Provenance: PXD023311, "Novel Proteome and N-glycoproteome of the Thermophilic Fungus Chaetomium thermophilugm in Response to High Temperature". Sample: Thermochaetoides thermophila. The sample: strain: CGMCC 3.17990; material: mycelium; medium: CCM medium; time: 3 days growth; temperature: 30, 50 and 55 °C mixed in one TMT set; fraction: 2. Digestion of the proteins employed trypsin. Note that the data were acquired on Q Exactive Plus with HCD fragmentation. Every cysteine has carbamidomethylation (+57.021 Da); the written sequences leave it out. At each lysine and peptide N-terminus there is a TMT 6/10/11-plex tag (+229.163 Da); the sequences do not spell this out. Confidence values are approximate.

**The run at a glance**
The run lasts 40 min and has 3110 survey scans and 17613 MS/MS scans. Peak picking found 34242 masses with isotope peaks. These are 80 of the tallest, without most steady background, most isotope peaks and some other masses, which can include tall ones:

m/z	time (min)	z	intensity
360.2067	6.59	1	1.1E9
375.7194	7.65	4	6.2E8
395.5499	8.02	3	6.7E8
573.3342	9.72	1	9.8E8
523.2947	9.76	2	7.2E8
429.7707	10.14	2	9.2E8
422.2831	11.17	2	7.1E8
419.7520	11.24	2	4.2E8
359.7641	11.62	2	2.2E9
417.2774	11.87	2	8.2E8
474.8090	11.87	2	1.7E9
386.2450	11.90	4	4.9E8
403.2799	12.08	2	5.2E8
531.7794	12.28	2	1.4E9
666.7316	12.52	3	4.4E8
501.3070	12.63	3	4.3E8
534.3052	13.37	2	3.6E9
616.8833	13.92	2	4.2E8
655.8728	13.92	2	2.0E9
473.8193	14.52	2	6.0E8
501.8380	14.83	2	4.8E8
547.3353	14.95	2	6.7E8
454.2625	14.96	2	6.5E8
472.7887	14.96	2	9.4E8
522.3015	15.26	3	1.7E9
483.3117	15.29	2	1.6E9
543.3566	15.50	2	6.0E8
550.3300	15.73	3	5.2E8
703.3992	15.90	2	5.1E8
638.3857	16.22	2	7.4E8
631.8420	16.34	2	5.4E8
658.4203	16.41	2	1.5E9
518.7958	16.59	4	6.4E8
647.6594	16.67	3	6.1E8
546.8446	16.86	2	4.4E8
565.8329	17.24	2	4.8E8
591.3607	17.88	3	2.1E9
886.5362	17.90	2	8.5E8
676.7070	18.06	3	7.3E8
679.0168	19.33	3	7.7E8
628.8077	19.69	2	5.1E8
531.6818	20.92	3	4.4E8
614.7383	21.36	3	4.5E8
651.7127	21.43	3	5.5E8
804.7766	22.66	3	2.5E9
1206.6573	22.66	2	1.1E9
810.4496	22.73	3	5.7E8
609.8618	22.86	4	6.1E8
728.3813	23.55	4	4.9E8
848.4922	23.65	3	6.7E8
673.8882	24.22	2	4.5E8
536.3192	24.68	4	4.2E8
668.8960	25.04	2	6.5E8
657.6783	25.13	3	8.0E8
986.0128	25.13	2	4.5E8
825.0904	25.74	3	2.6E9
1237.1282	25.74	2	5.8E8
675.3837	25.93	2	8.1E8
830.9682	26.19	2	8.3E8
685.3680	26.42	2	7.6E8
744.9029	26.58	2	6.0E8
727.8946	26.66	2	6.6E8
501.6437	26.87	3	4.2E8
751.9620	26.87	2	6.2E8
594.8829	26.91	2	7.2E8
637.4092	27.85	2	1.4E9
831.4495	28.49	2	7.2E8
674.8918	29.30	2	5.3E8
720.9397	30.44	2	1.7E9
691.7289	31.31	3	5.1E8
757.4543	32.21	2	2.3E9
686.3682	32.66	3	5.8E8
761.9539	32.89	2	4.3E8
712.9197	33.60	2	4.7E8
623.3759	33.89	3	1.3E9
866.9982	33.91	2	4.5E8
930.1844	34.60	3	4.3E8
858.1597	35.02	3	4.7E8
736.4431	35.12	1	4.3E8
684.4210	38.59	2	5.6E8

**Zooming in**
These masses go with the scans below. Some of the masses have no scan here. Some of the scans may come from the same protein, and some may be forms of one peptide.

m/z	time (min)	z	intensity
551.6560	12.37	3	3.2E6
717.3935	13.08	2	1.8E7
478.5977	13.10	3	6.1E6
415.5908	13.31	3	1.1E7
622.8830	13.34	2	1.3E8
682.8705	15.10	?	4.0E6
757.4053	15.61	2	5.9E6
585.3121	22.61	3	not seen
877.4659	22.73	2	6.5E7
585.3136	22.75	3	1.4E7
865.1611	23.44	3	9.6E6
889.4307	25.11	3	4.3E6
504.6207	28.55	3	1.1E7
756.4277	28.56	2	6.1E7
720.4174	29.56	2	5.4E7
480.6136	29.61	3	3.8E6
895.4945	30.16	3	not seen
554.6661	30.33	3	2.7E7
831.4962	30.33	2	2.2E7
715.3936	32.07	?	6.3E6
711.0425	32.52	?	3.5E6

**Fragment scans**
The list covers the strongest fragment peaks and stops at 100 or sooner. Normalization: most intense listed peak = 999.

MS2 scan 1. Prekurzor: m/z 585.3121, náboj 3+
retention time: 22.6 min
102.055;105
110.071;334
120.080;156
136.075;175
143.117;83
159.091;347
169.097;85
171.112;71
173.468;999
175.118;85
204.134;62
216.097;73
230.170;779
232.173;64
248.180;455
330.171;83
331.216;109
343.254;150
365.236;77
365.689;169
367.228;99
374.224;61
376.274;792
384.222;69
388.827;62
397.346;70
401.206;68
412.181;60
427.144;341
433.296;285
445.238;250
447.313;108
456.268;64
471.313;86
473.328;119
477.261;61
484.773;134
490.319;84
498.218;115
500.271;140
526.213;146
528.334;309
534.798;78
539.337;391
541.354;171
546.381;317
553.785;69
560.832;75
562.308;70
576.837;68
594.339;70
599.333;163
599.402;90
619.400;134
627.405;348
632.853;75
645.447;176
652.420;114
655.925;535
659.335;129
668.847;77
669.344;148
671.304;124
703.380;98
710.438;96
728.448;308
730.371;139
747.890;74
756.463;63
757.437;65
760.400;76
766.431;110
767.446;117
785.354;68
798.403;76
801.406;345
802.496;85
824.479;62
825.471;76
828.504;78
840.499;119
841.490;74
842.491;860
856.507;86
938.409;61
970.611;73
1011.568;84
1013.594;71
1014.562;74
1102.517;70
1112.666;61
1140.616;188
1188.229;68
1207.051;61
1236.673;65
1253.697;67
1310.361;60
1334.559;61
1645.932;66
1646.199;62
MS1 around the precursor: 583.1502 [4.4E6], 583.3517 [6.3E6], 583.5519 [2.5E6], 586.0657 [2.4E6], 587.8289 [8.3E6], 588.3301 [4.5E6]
Identified fragments: 102.06 -> imm E, 110.07 -> imm H, 136.08 -> imm Y, 159.09 -> imm W, 230.17 -> whole tag, 330.17 -> b3(2+), 365.69 -> b4(2+), 367.23 -> b1, 376.27 -> y1, 384.22 -> y4(2+), 401.21 -> b5(2+), 477.26 -> y5(2+), 539.34 -> y2, 652.42 -> y3, 659.34 -> b3, 730.37 -> b4, 767.45 -> y4, 801.41 -> b5, 1102.52 -> b7
Ranking:
1) HYEAAWDLYK: 99%
Protein: Putative heat shock protein (CTHT_0055270, G0SBY8, Chaetomium thermophilum)

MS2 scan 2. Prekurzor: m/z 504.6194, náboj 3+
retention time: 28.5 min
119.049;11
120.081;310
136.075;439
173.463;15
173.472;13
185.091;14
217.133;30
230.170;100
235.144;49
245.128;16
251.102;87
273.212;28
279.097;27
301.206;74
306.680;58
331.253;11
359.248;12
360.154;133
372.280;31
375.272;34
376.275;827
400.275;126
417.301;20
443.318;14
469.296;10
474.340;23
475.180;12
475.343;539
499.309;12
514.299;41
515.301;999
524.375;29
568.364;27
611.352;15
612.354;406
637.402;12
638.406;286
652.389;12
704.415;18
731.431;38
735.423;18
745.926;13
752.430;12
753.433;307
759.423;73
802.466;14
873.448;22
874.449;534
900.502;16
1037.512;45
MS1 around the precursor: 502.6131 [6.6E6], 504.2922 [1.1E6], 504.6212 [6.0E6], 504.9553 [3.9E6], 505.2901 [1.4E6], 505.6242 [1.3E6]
Identified fragments: 120.08 -> imm F, 136.08 -> imm Y, 217.13 -> int PF-CO, 230.17 -> whole tag, 245.13 -> int PF, 251.10 -> int DY-CO, 273.21 -> a1, 279.10 -> int DY, 301.21 -> b1, 359.25 -> y1-NH3, 360.15 -> int DPF, 372.28 -> a2, 376.28 -> y1, 400.28 -> b2, 475.18 -> int DPFD, 475.34 -> y2, 515.30 -> b3, 612.35 -> b4, 638.41 -> y3, 731.43 -> a5, 735.42 -> y4-H2O, 753.43 -> y4, 759.42 -> b5, 874.45 -> b6, 900.50 -> y5, 1037.51 -> b7
Ranking:
1) AVDPFDYVK: 99%
Protein: Vacuolar protein sorting-associated protein 1 (CTHT_0061810, G0SFF0, Chaetomium thermophilum)

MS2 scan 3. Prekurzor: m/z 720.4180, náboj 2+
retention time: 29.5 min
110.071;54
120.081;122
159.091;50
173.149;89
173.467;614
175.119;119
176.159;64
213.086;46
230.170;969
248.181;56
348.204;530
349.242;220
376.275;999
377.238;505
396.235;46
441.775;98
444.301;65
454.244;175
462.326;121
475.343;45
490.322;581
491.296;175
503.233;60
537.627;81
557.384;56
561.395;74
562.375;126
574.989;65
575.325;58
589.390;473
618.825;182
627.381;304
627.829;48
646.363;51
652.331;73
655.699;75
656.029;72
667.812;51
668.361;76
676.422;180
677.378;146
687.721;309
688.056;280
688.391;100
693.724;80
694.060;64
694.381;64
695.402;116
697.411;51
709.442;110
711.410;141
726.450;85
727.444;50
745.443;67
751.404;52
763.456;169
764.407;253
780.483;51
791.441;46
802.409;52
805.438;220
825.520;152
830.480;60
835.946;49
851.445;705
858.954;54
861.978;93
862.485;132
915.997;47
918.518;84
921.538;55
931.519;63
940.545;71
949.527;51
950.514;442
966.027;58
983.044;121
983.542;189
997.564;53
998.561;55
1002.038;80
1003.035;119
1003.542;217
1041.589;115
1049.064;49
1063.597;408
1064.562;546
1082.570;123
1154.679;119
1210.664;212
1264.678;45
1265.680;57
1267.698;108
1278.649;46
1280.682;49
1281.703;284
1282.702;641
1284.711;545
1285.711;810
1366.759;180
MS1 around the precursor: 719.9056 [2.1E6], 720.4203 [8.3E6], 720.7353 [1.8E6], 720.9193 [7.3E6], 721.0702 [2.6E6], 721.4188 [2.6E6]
Identified fragments: 120.08 -> imm F, 159.09 -> imm W, 230.17 -> whole tag, 349.24 -> a1, 376.28 -> y1, 377.24 -> b1, 462.33 -> a2, 490.32 -> b2, 491.30 -> y2, 561.40 -> a3, 589.39 -> b3, 676.42 -> b4, 677.38 -> y3, 711.41 -> p-H2O(2+), 745.44 -> b5-H2O, 763.46 -> b5, 764.41 -> y4, 851.45 -> y5, 921.54 -> a6, 931.52 -> b6-H2O, 949.53 -> b6, 950.51 -> y6, 1063.60 -> y7, 1064.56 -> b7
Ranking:
1) FLVSSWDK: 99%
Protein: Uncharacterized protein (CTHT_0034550, G0S6D7, Chaetomium thermophilum)

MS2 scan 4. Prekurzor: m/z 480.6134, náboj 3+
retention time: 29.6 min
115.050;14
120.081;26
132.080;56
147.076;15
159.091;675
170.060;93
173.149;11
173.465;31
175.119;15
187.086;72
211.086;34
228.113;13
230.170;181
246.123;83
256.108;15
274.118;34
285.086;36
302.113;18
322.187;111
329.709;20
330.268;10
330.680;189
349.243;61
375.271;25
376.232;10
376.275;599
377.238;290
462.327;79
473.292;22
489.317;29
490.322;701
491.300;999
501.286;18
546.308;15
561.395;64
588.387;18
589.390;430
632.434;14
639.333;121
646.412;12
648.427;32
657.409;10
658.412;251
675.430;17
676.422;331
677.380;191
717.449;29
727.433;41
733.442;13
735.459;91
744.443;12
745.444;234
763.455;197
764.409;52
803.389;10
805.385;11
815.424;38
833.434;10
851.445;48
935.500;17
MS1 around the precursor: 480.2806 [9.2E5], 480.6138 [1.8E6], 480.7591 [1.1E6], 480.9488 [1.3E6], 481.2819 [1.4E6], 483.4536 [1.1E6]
The same neutral mass as scan 3, at another charge and at about the same time. The peaks in common include scan 3's b3, b4, b5, y1, y2, y3, y4 and y5.
Identified fragments: 120.08 -> imm F, 159.09 -> imm W, 230.17 -> whole tag, 246.12 -> int SW-CO, 256.11 -> int SW-H2O, 274.12 -> int SW, 302.11 -> int WD, 330.68 -> y3-NH3(2+), 349.24 -> a1, 376.28 -> y1, 377.24 -> b1, 462.33 -> a2, 473.29 -> y2-H2O, 490.32 -> b2, 491.30 -> y2, 561.40 -> a3, 589.39 -> b3, 648.43 -> a4, 658.41 -> b4-H2O, 676.42 -> b4, 677.38 -> y3, 735.46 -> a5, 745.44 -> b5-H2O, 763.46 -> b5, 764.41 -> y4, 833.43 -> y5-H2O, 851.45 -> y5
Ranking:
1) FLVSSWDK: 99%
Protein: Uncharacterized protein (CTHT_0034550, G0S6D7, Chaetomium thermophilum)

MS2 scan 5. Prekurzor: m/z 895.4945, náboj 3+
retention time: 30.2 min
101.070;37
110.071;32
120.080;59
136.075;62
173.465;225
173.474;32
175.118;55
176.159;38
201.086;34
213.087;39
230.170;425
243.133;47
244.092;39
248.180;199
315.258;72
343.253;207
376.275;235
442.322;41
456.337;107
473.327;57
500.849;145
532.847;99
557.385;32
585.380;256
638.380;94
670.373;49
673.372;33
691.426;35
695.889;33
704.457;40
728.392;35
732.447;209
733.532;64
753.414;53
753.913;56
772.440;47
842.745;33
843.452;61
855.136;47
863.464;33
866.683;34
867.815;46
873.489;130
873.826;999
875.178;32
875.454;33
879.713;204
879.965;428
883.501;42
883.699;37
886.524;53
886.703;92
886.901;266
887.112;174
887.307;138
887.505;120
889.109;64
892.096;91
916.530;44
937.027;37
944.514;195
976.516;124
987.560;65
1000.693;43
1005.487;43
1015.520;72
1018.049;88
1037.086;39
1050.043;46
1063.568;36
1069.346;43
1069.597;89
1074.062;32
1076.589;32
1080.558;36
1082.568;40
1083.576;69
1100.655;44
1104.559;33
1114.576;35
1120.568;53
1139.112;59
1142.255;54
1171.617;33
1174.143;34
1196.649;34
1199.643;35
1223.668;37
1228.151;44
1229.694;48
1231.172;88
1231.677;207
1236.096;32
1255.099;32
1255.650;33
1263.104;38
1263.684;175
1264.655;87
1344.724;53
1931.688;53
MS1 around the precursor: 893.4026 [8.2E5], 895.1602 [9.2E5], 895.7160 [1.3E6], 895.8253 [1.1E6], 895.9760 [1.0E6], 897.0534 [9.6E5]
Identified fragments: 120.08 -> imm F, 230.17 -> whole tag, 315.26 -> a1, 343.25 -> b1, 376.28 -> y1, 456.34 -> b2, 500.85 -> y5-CH4SO(2+), 532.85 -> y5(2+), 557.39 -> a3, 585.38 -> b3, 638.38 -> y7-CH4SO(2+), 670.37 -> y7(2+), 704.46 -> a4, 732.45 -> b4, 733.53 -> y2, 873.83 -> p-CH4SO(3+), 916.53 -> b6, 944.51 -> y13-CH4SO(2+), 976.52 -> y13(2+), 987.56 -> b7, 1000.69 -> y5-CH4SO, 1018.05 -> y14-CH4SO(2+), 1050.04 -> y14(2+), 1082.57 -> y15-CH4SO(2+), 1100.66 -> b8, 1114.58 -> y15(2+), 1229.69 -> b9, 1344.72 -> b10
Ranking:
1) LLEFPSALEDCDM(ox)AIKK with an M+1 precursor: 99%
Protein: Putative heat shock protein (CTHT_0055270, G0SBY8, Chaetomium thermophilum)

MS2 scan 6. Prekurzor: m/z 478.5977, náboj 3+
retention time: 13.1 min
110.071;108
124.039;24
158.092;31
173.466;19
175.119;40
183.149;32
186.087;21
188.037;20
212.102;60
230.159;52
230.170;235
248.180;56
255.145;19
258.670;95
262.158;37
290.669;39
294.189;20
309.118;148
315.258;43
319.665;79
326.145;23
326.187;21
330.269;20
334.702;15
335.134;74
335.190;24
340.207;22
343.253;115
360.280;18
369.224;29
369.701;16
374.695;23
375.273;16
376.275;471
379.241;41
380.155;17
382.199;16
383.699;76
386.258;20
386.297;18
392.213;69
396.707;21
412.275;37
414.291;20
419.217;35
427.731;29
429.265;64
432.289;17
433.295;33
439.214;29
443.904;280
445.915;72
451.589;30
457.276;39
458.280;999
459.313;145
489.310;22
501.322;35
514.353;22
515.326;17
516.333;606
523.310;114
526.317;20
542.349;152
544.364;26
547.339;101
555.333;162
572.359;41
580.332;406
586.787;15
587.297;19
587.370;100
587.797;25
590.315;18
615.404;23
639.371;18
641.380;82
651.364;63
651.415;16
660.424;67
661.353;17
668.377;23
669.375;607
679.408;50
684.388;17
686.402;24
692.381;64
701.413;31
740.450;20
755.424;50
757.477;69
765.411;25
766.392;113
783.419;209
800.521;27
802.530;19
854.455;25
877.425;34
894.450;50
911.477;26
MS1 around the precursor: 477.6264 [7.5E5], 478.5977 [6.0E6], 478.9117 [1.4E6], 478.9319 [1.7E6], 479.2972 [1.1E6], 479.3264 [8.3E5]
Identified fragments: 158.09 -> int NA-CO, 186.09 -> int NA, 212.10 -> int PN, 230.16 -> y2-CH4SO(2+), 230.17 -> whole tag, 258.67 -> y3-CH4SO(2+), 262.16 -> y2(2+), 290.67 -> y3(2+), 294.19 -> y4-CH4SO(2+), 315.26 -> a1, 326.15 -> int PNN, 326.19 -> y4(2+), 343.25 -> b1, 374.70 -> y5-NH3(2+), 376.28 -> y1, 458.28 -> b2, 459.31 -> y2-CH4SO, 516.33 -> y3-CH4SO, 523.31 -> y2, 555.33 -> b3, 580.33 -> y3, 587.37 -> y4-CH4SO, 641.38 -> a4, 651.36 -> y4, 669.38 -> b4, 701.41 -> y5-CH4SO, 755.42 -> a5, 765.41 -> y5, 766.39 -> b5-NH3, 783.42 -> b5, 854.46 -> b6, 894.45 -> b7-NH3, 911.48 -> b7
Ranking:
1) LDPNNAGM(ox)K: 99%
Protein: Putative heat shock protein (CTHT_0055270, G0SBY8, Chaetomium thermophilum)

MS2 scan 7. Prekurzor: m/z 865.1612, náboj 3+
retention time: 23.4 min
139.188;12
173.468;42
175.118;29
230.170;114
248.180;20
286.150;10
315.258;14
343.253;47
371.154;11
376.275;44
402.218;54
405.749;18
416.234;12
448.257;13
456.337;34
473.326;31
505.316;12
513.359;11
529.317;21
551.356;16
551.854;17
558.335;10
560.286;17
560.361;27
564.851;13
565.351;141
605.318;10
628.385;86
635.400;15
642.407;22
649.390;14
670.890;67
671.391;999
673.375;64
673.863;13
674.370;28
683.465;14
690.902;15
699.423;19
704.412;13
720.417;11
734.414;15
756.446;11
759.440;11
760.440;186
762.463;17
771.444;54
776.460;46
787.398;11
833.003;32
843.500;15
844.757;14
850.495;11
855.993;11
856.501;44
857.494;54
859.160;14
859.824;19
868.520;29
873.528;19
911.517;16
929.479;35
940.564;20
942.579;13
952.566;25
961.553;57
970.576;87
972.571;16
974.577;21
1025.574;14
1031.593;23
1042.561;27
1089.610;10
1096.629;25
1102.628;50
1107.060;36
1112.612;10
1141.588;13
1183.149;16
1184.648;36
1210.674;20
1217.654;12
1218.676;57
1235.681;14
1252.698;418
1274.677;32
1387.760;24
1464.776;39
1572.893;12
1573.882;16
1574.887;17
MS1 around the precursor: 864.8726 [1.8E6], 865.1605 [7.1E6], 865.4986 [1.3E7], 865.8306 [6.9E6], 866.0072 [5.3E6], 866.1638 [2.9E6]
Identified fragments: 175.12 -> y1, 230.17 -> whole tag, 286.15 -> y2-NH3, 402.22 -> b2, 560.29 -> b4, 565.35 -> b7(2+), 671.39 -> b9(2+), 673.38 -> b5, 776.46 -> b11(2+), 787.40 -> y6, 833.00 -> b12(2+), 859.16 -> p-H2O(3+), 868.52 -> b13(2+), 911.52 -> y14(2+), 929.48 -> y8, 961.55 -> b15(2+), 1025.57 -> b16(2+), 1042.56 -> y9, 1089.61 -> b17(2+), 1096.63 -> y18(2+), 1235.68 -> y11-NH3, 1252.70 -> y11, 1464.78 -> y13
Ranking:
1) GDGTIVKPDPLLAADQQIQR: 99%
Protein: Aspartokinase (CTHT_0067780, G0SGW2, Chaetomium thermophilum)

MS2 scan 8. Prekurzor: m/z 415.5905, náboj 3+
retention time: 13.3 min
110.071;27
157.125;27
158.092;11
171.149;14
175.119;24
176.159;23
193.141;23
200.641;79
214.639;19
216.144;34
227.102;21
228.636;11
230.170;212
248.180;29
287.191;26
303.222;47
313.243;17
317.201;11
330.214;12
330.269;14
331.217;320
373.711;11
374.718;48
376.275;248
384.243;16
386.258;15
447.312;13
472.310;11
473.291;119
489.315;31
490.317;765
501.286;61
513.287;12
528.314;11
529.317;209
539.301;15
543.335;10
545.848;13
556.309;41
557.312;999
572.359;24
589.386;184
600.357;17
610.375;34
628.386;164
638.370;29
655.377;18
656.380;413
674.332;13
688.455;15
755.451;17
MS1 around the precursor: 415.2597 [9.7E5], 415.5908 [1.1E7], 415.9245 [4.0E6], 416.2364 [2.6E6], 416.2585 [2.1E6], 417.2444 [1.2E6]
Identified fragments: 227.10 -> int PE, 230.17 -> whole tag, 303.22 -> a1, 331.22 -> b1, 376.28 -> y1, 472.31 -> y2-H2O, 473.29 -> y2-NH3, 490.32 -> y2, 529.32 -> a3, 539.30 -> b3-H2O, 557.31 -> b3, 572.36 -> y3-NH3, 589.39 -> y3, 628.39 -> a4, 638.37 -> b4-H2O, 656.38 -> b4, 688.46 -> y4, 755.45 -> b5
Ranking:
1) TPEVVNK: 99%
Protein: Putative heat shock protein (CTHT_0055270, G0SBY8, Chaetomium thermophilum)

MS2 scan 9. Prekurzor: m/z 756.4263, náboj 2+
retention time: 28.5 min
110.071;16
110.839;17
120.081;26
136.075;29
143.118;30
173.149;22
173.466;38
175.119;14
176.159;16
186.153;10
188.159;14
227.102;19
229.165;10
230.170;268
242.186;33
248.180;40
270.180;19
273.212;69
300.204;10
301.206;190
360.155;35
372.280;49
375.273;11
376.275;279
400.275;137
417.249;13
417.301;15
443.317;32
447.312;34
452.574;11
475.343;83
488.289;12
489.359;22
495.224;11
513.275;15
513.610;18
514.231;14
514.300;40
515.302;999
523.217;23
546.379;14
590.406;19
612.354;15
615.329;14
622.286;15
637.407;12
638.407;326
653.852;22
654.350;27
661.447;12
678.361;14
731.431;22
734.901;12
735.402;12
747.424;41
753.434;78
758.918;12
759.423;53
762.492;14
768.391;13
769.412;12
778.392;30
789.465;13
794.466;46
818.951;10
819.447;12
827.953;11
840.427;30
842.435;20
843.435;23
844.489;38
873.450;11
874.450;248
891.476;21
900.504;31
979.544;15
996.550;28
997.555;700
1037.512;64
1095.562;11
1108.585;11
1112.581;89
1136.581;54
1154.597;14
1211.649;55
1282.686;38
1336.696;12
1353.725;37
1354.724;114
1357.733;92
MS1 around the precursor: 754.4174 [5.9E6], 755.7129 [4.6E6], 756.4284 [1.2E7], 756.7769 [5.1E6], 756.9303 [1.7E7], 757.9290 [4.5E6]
The same neutral mass as scan 2, at another charge and at about the same time. The peaks in common include scan 2's b5, b6, b7, y1, y2, y3, y4 and y5.
Identified fragments: 120.08 -> imm F, 136.08 -> imm Y, 230.17 -> whole tag, 273.21 -> a1, 301.21 -> b1, 360.16 -> int DPF, 372.28 -> a2, 376.28 -> y1, 400.28 -> b2, 475.34 -> y2, 515.30 -> b3, 523.22 -> int PFDY, 612.35 -> b4, 622.29 -> int PFDYV, 638.41 -> y3, 731.43 -> a5, 747.42 -> p-H2O(2+), 753.43 -> y4, 759.42 -> b5, 874.45 -> b6, 900.50 -> y5, 979.54 -> y6-H2O, 997.56 -> y6, 1037.51 -> b7, 1095.56 -> y7-NH3, 1108.59 -> a8, 1112.58 -> y7, 1136.58 -> b8, 1211.65 -> y8
Ranking:
1) AVDPFDYVK: 99%
Protein: Vacuolar protein sorting-associated protein 1 (CTHT_0061810, G0SFF0, Chaetomium thermophilum)

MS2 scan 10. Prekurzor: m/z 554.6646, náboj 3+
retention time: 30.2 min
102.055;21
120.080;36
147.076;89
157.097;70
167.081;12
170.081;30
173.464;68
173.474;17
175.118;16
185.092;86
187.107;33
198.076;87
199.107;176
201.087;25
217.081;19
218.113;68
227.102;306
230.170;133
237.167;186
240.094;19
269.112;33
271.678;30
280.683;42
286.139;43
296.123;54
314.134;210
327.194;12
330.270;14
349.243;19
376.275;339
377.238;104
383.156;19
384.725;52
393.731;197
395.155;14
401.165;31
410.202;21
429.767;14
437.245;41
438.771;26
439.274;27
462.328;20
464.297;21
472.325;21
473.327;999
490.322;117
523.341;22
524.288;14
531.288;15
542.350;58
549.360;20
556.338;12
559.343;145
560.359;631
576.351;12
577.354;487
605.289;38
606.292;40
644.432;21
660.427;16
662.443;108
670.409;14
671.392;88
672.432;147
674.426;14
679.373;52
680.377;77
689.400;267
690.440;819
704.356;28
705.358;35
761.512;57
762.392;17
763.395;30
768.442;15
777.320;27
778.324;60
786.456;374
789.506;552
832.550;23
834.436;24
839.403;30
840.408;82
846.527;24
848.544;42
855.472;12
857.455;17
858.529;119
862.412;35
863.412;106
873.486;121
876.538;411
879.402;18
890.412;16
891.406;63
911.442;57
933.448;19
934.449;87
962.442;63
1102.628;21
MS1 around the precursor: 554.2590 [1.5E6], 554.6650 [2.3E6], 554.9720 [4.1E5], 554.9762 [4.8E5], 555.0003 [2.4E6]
Identified fragments: 102.06 -> imm E, 120.08 -> imm F, 157.10 -> int SP-CO, 167.08 -> int SP-H2O, 185.09 -> int SP, 187.11 -> int VS, 199.11 -> int PE-CO, 217.08 -> int ES, 227.10 -> int PE, 230.17 -> whole tag, 237.17 -> y2(2+), 271.68 -> y3-H2O(2+), 280.68 -> y3(2+), 296.12 -> int SPE-H2O, 314.13 -> int SPE, 349.24 -> a1, 376.28 -> y1, 377.24 -> b1, 384.73 -> y5-H2O(2+), 393.73 -> y5(2+), 401.17 -> int SPES, 437.25 -> y6(2+), 462.33 -> a2, 473.33 -> y2, 490.32 -> b2, 542.35 -> y3-H2O, 549.36 -> a3, 559.34 -> b3-H2O, 560.36 -> y3, 577.35 -> b3, 662.44 -> a4, 671.39 -> y4-H2O, 672.43 -> b4-H2O, 689.40 -> y4, 690.44 -> b4, 761.51 -> a5, 768.44 -> y5-H2O, 786.46 -> y5, 789.51 -> b5, 848.54 -> a6, 855.47 -> y6-H2O, 858.53 -> b6-H2O, 873.49 -> y6, 876.54 -> b6, 1102.63 -> b8
Ranking:
1) FLSLVSPESPK: 99%
Protein: Hydrolase-like protein (CTHT_0039780, G0S4D4, Chaetomium thermophilum)

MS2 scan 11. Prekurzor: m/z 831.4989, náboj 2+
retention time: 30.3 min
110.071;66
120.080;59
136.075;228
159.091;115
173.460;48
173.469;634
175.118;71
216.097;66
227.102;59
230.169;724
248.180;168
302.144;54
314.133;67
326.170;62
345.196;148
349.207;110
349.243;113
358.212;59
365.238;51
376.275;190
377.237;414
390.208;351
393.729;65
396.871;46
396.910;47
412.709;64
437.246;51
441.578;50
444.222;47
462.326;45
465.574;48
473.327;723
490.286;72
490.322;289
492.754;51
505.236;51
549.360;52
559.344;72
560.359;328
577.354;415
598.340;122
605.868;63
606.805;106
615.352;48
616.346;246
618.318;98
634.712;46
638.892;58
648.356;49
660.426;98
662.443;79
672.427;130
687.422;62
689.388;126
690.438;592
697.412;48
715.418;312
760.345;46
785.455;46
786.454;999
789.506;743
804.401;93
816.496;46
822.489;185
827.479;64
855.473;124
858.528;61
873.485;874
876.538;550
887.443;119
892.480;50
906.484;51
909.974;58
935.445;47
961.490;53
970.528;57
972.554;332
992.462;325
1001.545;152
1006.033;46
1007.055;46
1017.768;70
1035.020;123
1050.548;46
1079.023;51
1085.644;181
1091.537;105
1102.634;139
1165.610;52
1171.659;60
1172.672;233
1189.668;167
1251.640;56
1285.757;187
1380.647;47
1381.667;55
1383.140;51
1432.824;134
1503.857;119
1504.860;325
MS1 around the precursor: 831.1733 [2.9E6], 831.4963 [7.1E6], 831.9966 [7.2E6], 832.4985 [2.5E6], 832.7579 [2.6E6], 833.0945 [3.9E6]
Same neutral mass as scan 10, in a different charge state and at about the same time. The peaks in common include that scan's b8, y1, y2, y3, y5, y5(2+), y6 and y6(2+).
Identified fragments: 120.08 -> imm F, 227.10 -> int PE, 230.17 -> whole tag, 314.13 -> int SPE, 349.24 -> a1, 376.28 -> y1, 377.24 -> b1, 393.73 -> y5(2+), 437.25 -> y6(2+), 462.33 -> a2, 473.33 -> y2, 490.32 -> b2, 549.36 -> a3, 559.34 -> b3-H2O, 560.36 -> y3, 577.35 -> b3, 662.44 -> a4, 672.43 -> b4-H2O, 690.44 -> b4, 786.45 -> y5, 789.51 -> b5, 822.49 -> p-H2O(2+), 855.47 -> y6-H2O, 858.53 -> b6-H2O, 873.49 -> y6, 876.54 -> b6, 972.55 -> y7, 1085.64 -> y8, 1102.63 -> b8, 1171.66 -> b9-H2O, 1172.67 -> y9, 1189.67 -> b9, 1285.76 -> y10
Ranking:
1) FLSLVSPESPK: 99%
Protein: Hydrolase-like protein (CTHT_0039780, G0S4D4, Chaetomium thermophilum)

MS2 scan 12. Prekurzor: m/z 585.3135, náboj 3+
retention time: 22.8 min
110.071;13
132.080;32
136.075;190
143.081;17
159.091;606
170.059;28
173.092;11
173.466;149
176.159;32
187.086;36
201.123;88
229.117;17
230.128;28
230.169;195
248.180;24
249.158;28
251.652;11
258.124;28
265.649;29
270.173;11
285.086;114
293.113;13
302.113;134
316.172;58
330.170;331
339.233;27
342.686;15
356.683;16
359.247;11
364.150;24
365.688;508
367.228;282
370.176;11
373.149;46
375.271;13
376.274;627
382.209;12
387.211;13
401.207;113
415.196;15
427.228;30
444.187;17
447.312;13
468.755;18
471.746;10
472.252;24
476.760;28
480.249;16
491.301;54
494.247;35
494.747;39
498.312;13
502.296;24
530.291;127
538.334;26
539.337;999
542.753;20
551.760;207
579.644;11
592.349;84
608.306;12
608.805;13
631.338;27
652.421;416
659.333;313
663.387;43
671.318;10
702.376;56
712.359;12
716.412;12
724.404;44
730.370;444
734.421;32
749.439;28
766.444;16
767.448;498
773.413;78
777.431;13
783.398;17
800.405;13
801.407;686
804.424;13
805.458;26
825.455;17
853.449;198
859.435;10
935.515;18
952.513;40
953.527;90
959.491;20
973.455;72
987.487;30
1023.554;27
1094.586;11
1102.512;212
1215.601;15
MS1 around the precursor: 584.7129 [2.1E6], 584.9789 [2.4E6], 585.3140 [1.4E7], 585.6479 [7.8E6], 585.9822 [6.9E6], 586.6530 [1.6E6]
Same precursor as scan 1 and at about the same time. Recurring here: scan 1's b4(2+), b5, b5(2+), b7, y1, y2, y3 and y4.
Identified fragments: 110.07 -> imm H, 136.08 -> imm Y, 143.08 -> int AA, 159.09 -> imm W, 201.12 -> int DL-CO, 229.12 -> int DL, 230.13 -> int AW-CO, 230.17 -> whole tag, 258.12 -> int AW, 265.65 -> b2(2+), 270.17 -> y2(2+), 293.11 -> int YE, 302.11 -> int WD, 330.17 -> b3(2+), 339.23 -> a1, 356.68 -> b4-H2O(2+), 359.25 -> y1-NH3, 364.15 -> int YEA, 365.69 -> b4(2+), 367.23 -> b1, 373.15 -> int AWD, 376.27 -> y1, 401.21 -> b5(2+), 415.20 -> int WDL, 444.19 -> int AAWD, 468.76 -> y5-NH3(2+), 494.25 -> b6(2+), 494.75 -> b6(2+) iso1, 502.30 -> a2, 530.29 -> b2, 539.34 -> y2, 542.75 -> b7-H2O(2+), 551.76 -> b7(2+), 579.64 -> p-NH3(3+), 608.31 -> b8(2+), 608.81 -> b8(2+) iso1, 631.34 -> a3, 652.42 -> y3, 659.33 -> b3, 702.38 -> a4, 712.36 -> b4-H2O, 730.37 -> b4, 749.44 -> y4-H2O, 767.45 -> y4, 773.41 -> a5, 783.40 -> b5-H2O, 801.41 -> b5, 935.52 -> y5-H2O, 953.53 -> y5, 959.49 -> a6, 987.49 -> b6, 1102.51 -> b7, 1215.60 -> b8
Ranking:
1) HYEAAWDLYK: 99%
Protein: Putative heat shock protein (CTHT_0055270, G0SBY8, Chaetomium thermophilum)

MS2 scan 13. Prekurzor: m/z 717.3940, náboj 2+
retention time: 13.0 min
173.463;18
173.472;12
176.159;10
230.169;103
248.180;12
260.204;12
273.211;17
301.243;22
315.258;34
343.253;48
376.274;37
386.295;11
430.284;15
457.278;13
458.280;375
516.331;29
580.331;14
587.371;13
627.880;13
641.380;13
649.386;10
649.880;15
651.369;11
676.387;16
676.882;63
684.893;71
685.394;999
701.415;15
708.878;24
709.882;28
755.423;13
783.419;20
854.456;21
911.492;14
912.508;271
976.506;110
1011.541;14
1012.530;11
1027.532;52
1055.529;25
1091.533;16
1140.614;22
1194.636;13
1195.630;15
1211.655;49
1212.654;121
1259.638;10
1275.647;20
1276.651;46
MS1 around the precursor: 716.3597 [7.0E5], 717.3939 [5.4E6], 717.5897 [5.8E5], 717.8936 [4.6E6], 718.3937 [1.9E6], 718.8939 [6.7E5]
Same neutral mass as scan 6, at another charge and at about the same time. Shared peaks include scan 6's b1, b2, b5, b6, y1, y3 and y4.
Identified fragments: 230.17 -> whole tag, 315.26 -> a1, 343.25 -> b1, 376.27 -> y1, 430.28 -> a2, 458.28 -> b2, 516.33 -> y3-CH4SO, 580.33 -> y3, 587.37 -> y4-CH4SO, 651.37 -> y4, 685.39 -> p-CH4SO(2+), 701.42 -> y5-CH4SO, 708.88 -> p-NH3(2+), 755.42 -> a5, 783.42 -> b5, 854.46 -> b6, 912.51 -> y7-CH4SO, 976.51 -> y7, 1027.53 -> y8-CH4SO, 1091.53 -> y8
Ranking:
1) LDPNNAGM(ox)K: 99%
Protein: Putative heat shock protein (CTHT_0055270, G0SBY8, Chaetomium thermophilum)

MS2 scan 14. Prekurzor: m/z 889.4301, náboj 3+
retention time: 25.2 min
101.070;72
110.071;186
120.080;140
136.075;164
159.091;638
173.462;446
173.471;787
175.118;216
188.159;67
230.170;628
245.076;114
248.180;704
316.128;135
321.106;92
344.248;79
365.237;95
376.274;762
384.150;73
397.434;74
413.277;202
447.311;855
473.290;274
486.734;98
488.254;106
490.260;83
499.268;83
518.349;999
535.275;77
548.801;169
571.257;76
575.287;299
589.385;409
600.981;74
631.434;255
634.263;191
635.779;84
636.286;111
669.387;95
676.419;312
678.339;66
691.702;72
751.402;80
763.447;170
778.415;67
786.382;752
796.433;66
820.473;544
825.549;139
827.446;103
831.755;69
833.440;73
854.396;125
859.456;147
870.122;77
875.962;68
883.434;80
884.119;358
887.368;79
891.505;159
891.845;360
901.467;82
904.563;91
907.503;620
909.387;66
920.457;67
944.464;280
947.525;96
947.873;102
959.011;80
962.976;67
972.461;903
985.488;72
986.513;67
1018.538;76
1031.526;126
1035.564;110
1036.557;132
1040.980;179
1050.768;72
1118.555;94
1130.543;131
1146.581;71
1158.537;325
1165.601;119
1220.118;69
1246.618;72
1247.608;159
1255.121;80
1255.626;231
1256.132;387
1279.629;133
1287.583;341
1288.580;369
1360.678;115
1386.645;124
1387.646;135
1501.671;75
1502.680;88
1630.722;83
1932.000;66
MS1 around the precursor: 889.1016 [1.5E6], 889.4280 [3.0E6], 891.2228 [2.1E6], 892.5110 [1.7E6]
Identified fragments: 101.07 -> imm Q, 159.09 -> imm W, 230.17 -> whole tag, 245.08 -> int DE, 316.13 -> int WE, 376.27 -> y1, 447.31 -> y2, 488.25 -> b2, 518.35 -> y3, 575.29 -> b3, 589.39 -> y4, 676.42 -> y5, 763.45 -> y6, 786.38 -> b5, 820.47 -> y7, 907.50 -> y8, 944.46 -> a6, 972.46 -> b6, 1018.54 -> y9-NH3, 1035.56 -> y9, 1130.54 -> a7, 1146.58 -> y10-H2O, 1158.54 -> b7, 1279.63 -> y11, 1287.58 -> b8, 1288.58 -> b8 iso1, 1360.68 -> y12-H2O, 1386.65 -> b9, 1387.65 -> b9 iso1, 1501.67 -> b10, 1502.68 -> b10 iso1, 1630.72 -> b11
Ranking:
1) EESPNWWEVDEQSGSSAAAK with an M+1 precursor: 99%
Protein: Senescence domain-containing protein (CTHT_0037910, G0S883, Chaetomium thermophilum)

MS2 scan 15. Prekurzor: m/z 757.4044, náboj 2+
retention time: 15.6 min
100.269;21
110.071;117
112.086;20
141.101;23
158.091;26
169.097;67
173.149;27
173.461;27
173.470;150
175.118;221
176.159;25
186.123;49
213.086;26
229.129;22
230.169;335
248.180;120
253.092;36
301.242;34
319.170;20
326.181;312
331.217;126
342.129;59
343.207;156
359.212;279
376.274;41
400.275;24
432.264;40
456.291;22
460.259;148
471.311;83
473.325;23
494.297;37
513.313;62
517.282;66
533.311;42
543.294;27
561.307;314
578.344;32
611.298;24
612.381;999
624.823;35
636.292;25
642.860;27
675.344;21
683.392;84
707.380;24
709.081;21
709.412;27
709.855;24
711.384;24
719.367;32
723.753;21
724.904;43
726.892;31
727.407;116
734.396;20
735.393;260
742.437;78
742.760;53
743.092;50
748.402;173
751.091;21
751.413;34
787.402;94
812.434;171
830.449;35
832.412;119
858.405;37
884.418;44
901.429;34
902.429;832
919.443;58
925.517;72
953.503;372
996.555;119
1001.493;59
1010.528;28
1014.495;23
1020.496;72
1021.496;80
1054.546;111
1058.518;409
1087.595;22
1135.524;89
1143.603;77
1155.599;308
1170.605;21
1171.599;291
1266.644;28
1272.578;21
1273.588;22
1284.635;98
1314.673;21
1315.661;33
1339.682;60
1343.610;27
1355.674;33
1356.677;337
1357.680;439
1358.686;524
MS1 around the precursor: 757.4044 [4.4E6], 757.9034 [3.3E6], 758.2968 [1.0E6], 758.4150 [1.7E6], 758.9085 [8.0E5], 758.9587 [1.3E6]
Identified fragments: 112.09 -> imm R-NH3, 141.10 -> int PA-CO, 158.09 -> y1-NH3, 169.10 -> int PA, 175.12 -> y1, 229.13 -> y2-NH3, 230.17 -> whole tag, 326.18 -> y3-NH3, 331.22 -> a1, 342.13 -> int PED, 343.21 -> y3, 359.21 -> b1, 432.26 -> a2, 456.29 -> y4, 460.26 -> b2, 513.31 -> y5, 533.31 -> a3, 543.29 -> b3-H2O, 561.31 -> b3, 611.30 -> int PEDVGI, 612.38 -> y6, 727.41 -> y7, 748.40 -> p-H2O(2+), 787.40 -> b5, 884.42 -> b6-H2O, 902.43 -> b6, 953.50 -> y9, 1001.49 -> b7, 1054.55 -> y10, 1058.52 -> b8, 1143.60 -> a9, 1155.60 -> y11, 1171.60 -> b9, 1339.68 -> b11
Ranking:
1) ETTPEDVGIPAR: 99%
Protein: Uncharacterized protein (CTHT_0001040, G0RYY7, Chaetomium thermophilum)

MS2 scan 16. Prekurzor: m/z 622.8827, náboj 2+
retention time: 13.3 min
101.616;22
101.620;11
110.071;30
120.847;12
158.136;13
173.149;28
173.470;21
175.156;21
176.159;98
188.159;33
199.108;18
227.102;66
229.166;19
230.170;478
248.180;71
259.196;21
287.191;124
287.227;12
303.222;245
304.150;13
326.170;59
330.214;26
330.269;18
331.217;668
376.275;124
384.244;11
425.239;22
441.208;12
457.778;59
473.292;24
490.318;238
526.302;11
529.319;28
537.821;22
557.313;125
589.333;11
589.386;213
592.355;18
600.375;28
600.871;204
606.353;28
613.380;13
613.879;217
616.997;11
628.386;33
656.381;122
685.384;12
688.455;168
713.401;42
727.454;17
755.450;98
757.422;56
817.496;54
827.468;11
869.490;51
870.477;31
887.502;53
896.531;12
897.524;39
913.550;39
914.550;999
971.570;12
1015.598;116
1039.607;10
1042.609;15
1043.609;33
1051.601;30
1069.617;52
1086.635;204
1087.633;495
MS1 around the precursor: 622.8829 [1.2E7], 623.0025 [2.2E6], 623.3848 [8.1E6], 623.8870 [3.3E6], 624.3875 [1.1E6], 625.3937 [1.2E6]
Same neutral mass as scan 8, at another charge and at about the same time. Recurring here: that scan's b1, b3, b4, b5, y1, y2, y3 and y4.
Identified fragments: 199.11 -> int PE-CO, 227.10 -> int PE, 230.17 -> whole tag, 303.22 -> a1, 326.17 -> int PEV, 331.22 -> b1, 376.28 -> y1, 425.24 -> int PEVV, 457.78 -> y6(2+), 473.29 -> y2-NH3, 490.32 -> y2, 529.32 -> a3, 557.31 -> b3, 589.39 -> y3, 613.88 -> p-H2O(2+), 628.39 -> a4, 656.38 -> b4, 688.46 -> y4, 727.45 -> a5, 755.45 -> b5, 817.50 -> y5, 869.49 -> b6, 896.53 -> y6-H2O, 897.52 -> y6-NH3, 914.55 -> y6
Ranking:
1) TPEVVNK: 99%
Protein: Putative heat shock protein (CTHT_0055270, G0SBY8, Chaetomium thermophilum)

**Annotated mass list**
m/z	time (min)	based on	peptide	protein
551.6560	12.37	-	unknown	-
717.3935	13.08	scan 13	LDPNNAGM(ox)K	Putative heat shock protein (G0SBY8)
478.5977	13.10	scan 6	LDPNNAGM(ox)K	Putative heat shock protein (G0SBY8)
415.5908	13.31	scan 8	TPEVVNK	Putative heat shock protein (G0SBY8)
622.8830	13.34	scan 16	TPEVVNK	Putative heat shock protein (G0SBY8)
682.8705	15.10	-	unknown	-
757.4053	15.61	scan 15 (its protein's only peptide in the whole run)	ETTPEDVGIPAR	Uncharacterized protein (G0RYY7) (rests on one peptide)
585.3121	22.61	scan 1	HYEAAWDLYK	Putative heat shock protein (G0SBY8)
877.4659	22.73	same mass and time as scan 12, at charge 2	HYEAAWDLYK	Putative heat shock protein (G0SBY8)
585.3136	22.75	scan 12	HYEAAWDLYK	Putative heat shock protein (G0SBY8)
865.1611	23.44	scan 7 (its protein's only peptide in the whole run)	GDGTIVKPDPLLAADQQIQR	Aspartokinase (G0SGW2) (rests on one peptide)
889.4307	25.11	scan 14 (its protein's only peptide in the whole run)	EESPNWWEVDEQSGSSAAAK with an M+1 precursor	Senescence domain-containing protein (G0S883) (rests on one peptide)
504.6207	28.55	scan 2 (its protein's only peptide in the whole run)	AVDPFDYVK	Vacuolar protein sorting-associated protein 1 (G0SFF0) (rests on one peptide)
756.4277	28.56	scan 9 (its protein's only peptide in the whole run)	AVDPFDYVK	Vacuolar protein sorting-associated protein 1 (G0SFF0) (rests on one peptide)
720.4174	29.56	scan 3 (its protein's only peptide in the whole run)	FLVSSWDK	Uncharacterized protein (G0S6D7) (rests on one peptide)
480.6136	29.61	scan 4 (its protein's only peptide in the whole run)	FLVSSWDK	Uncharacterized protein (G0S6D7) (rests on one peptide)
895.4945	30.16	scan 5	LLEFPSALEDCDM(ox)AIKK with an M+1 precursor	Putative heat shock protein (G0SBY8)
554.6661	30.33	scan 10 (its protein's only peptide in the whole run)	FLSLVSPESPK	Hydrolase-like protein (G0S4D4) (rests on one peptide)
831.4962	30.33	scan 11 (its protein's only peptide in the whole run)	FLSLVSPESPK	Hydrolase-like protein (G0S4D4) (rests on one peptide)
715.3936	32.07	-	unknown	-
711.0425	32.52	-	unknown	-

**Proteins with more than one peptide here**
- Scans 1, 5, 6, 8, 12, 13 and 16: 4 peptides of Putative heat shock protein (CTHT_0055270, G0SBY8, Chaetomium thermophilum). These scans cover residues 101-109, 279-288, 363-369 and 438-454 of its 583 residues.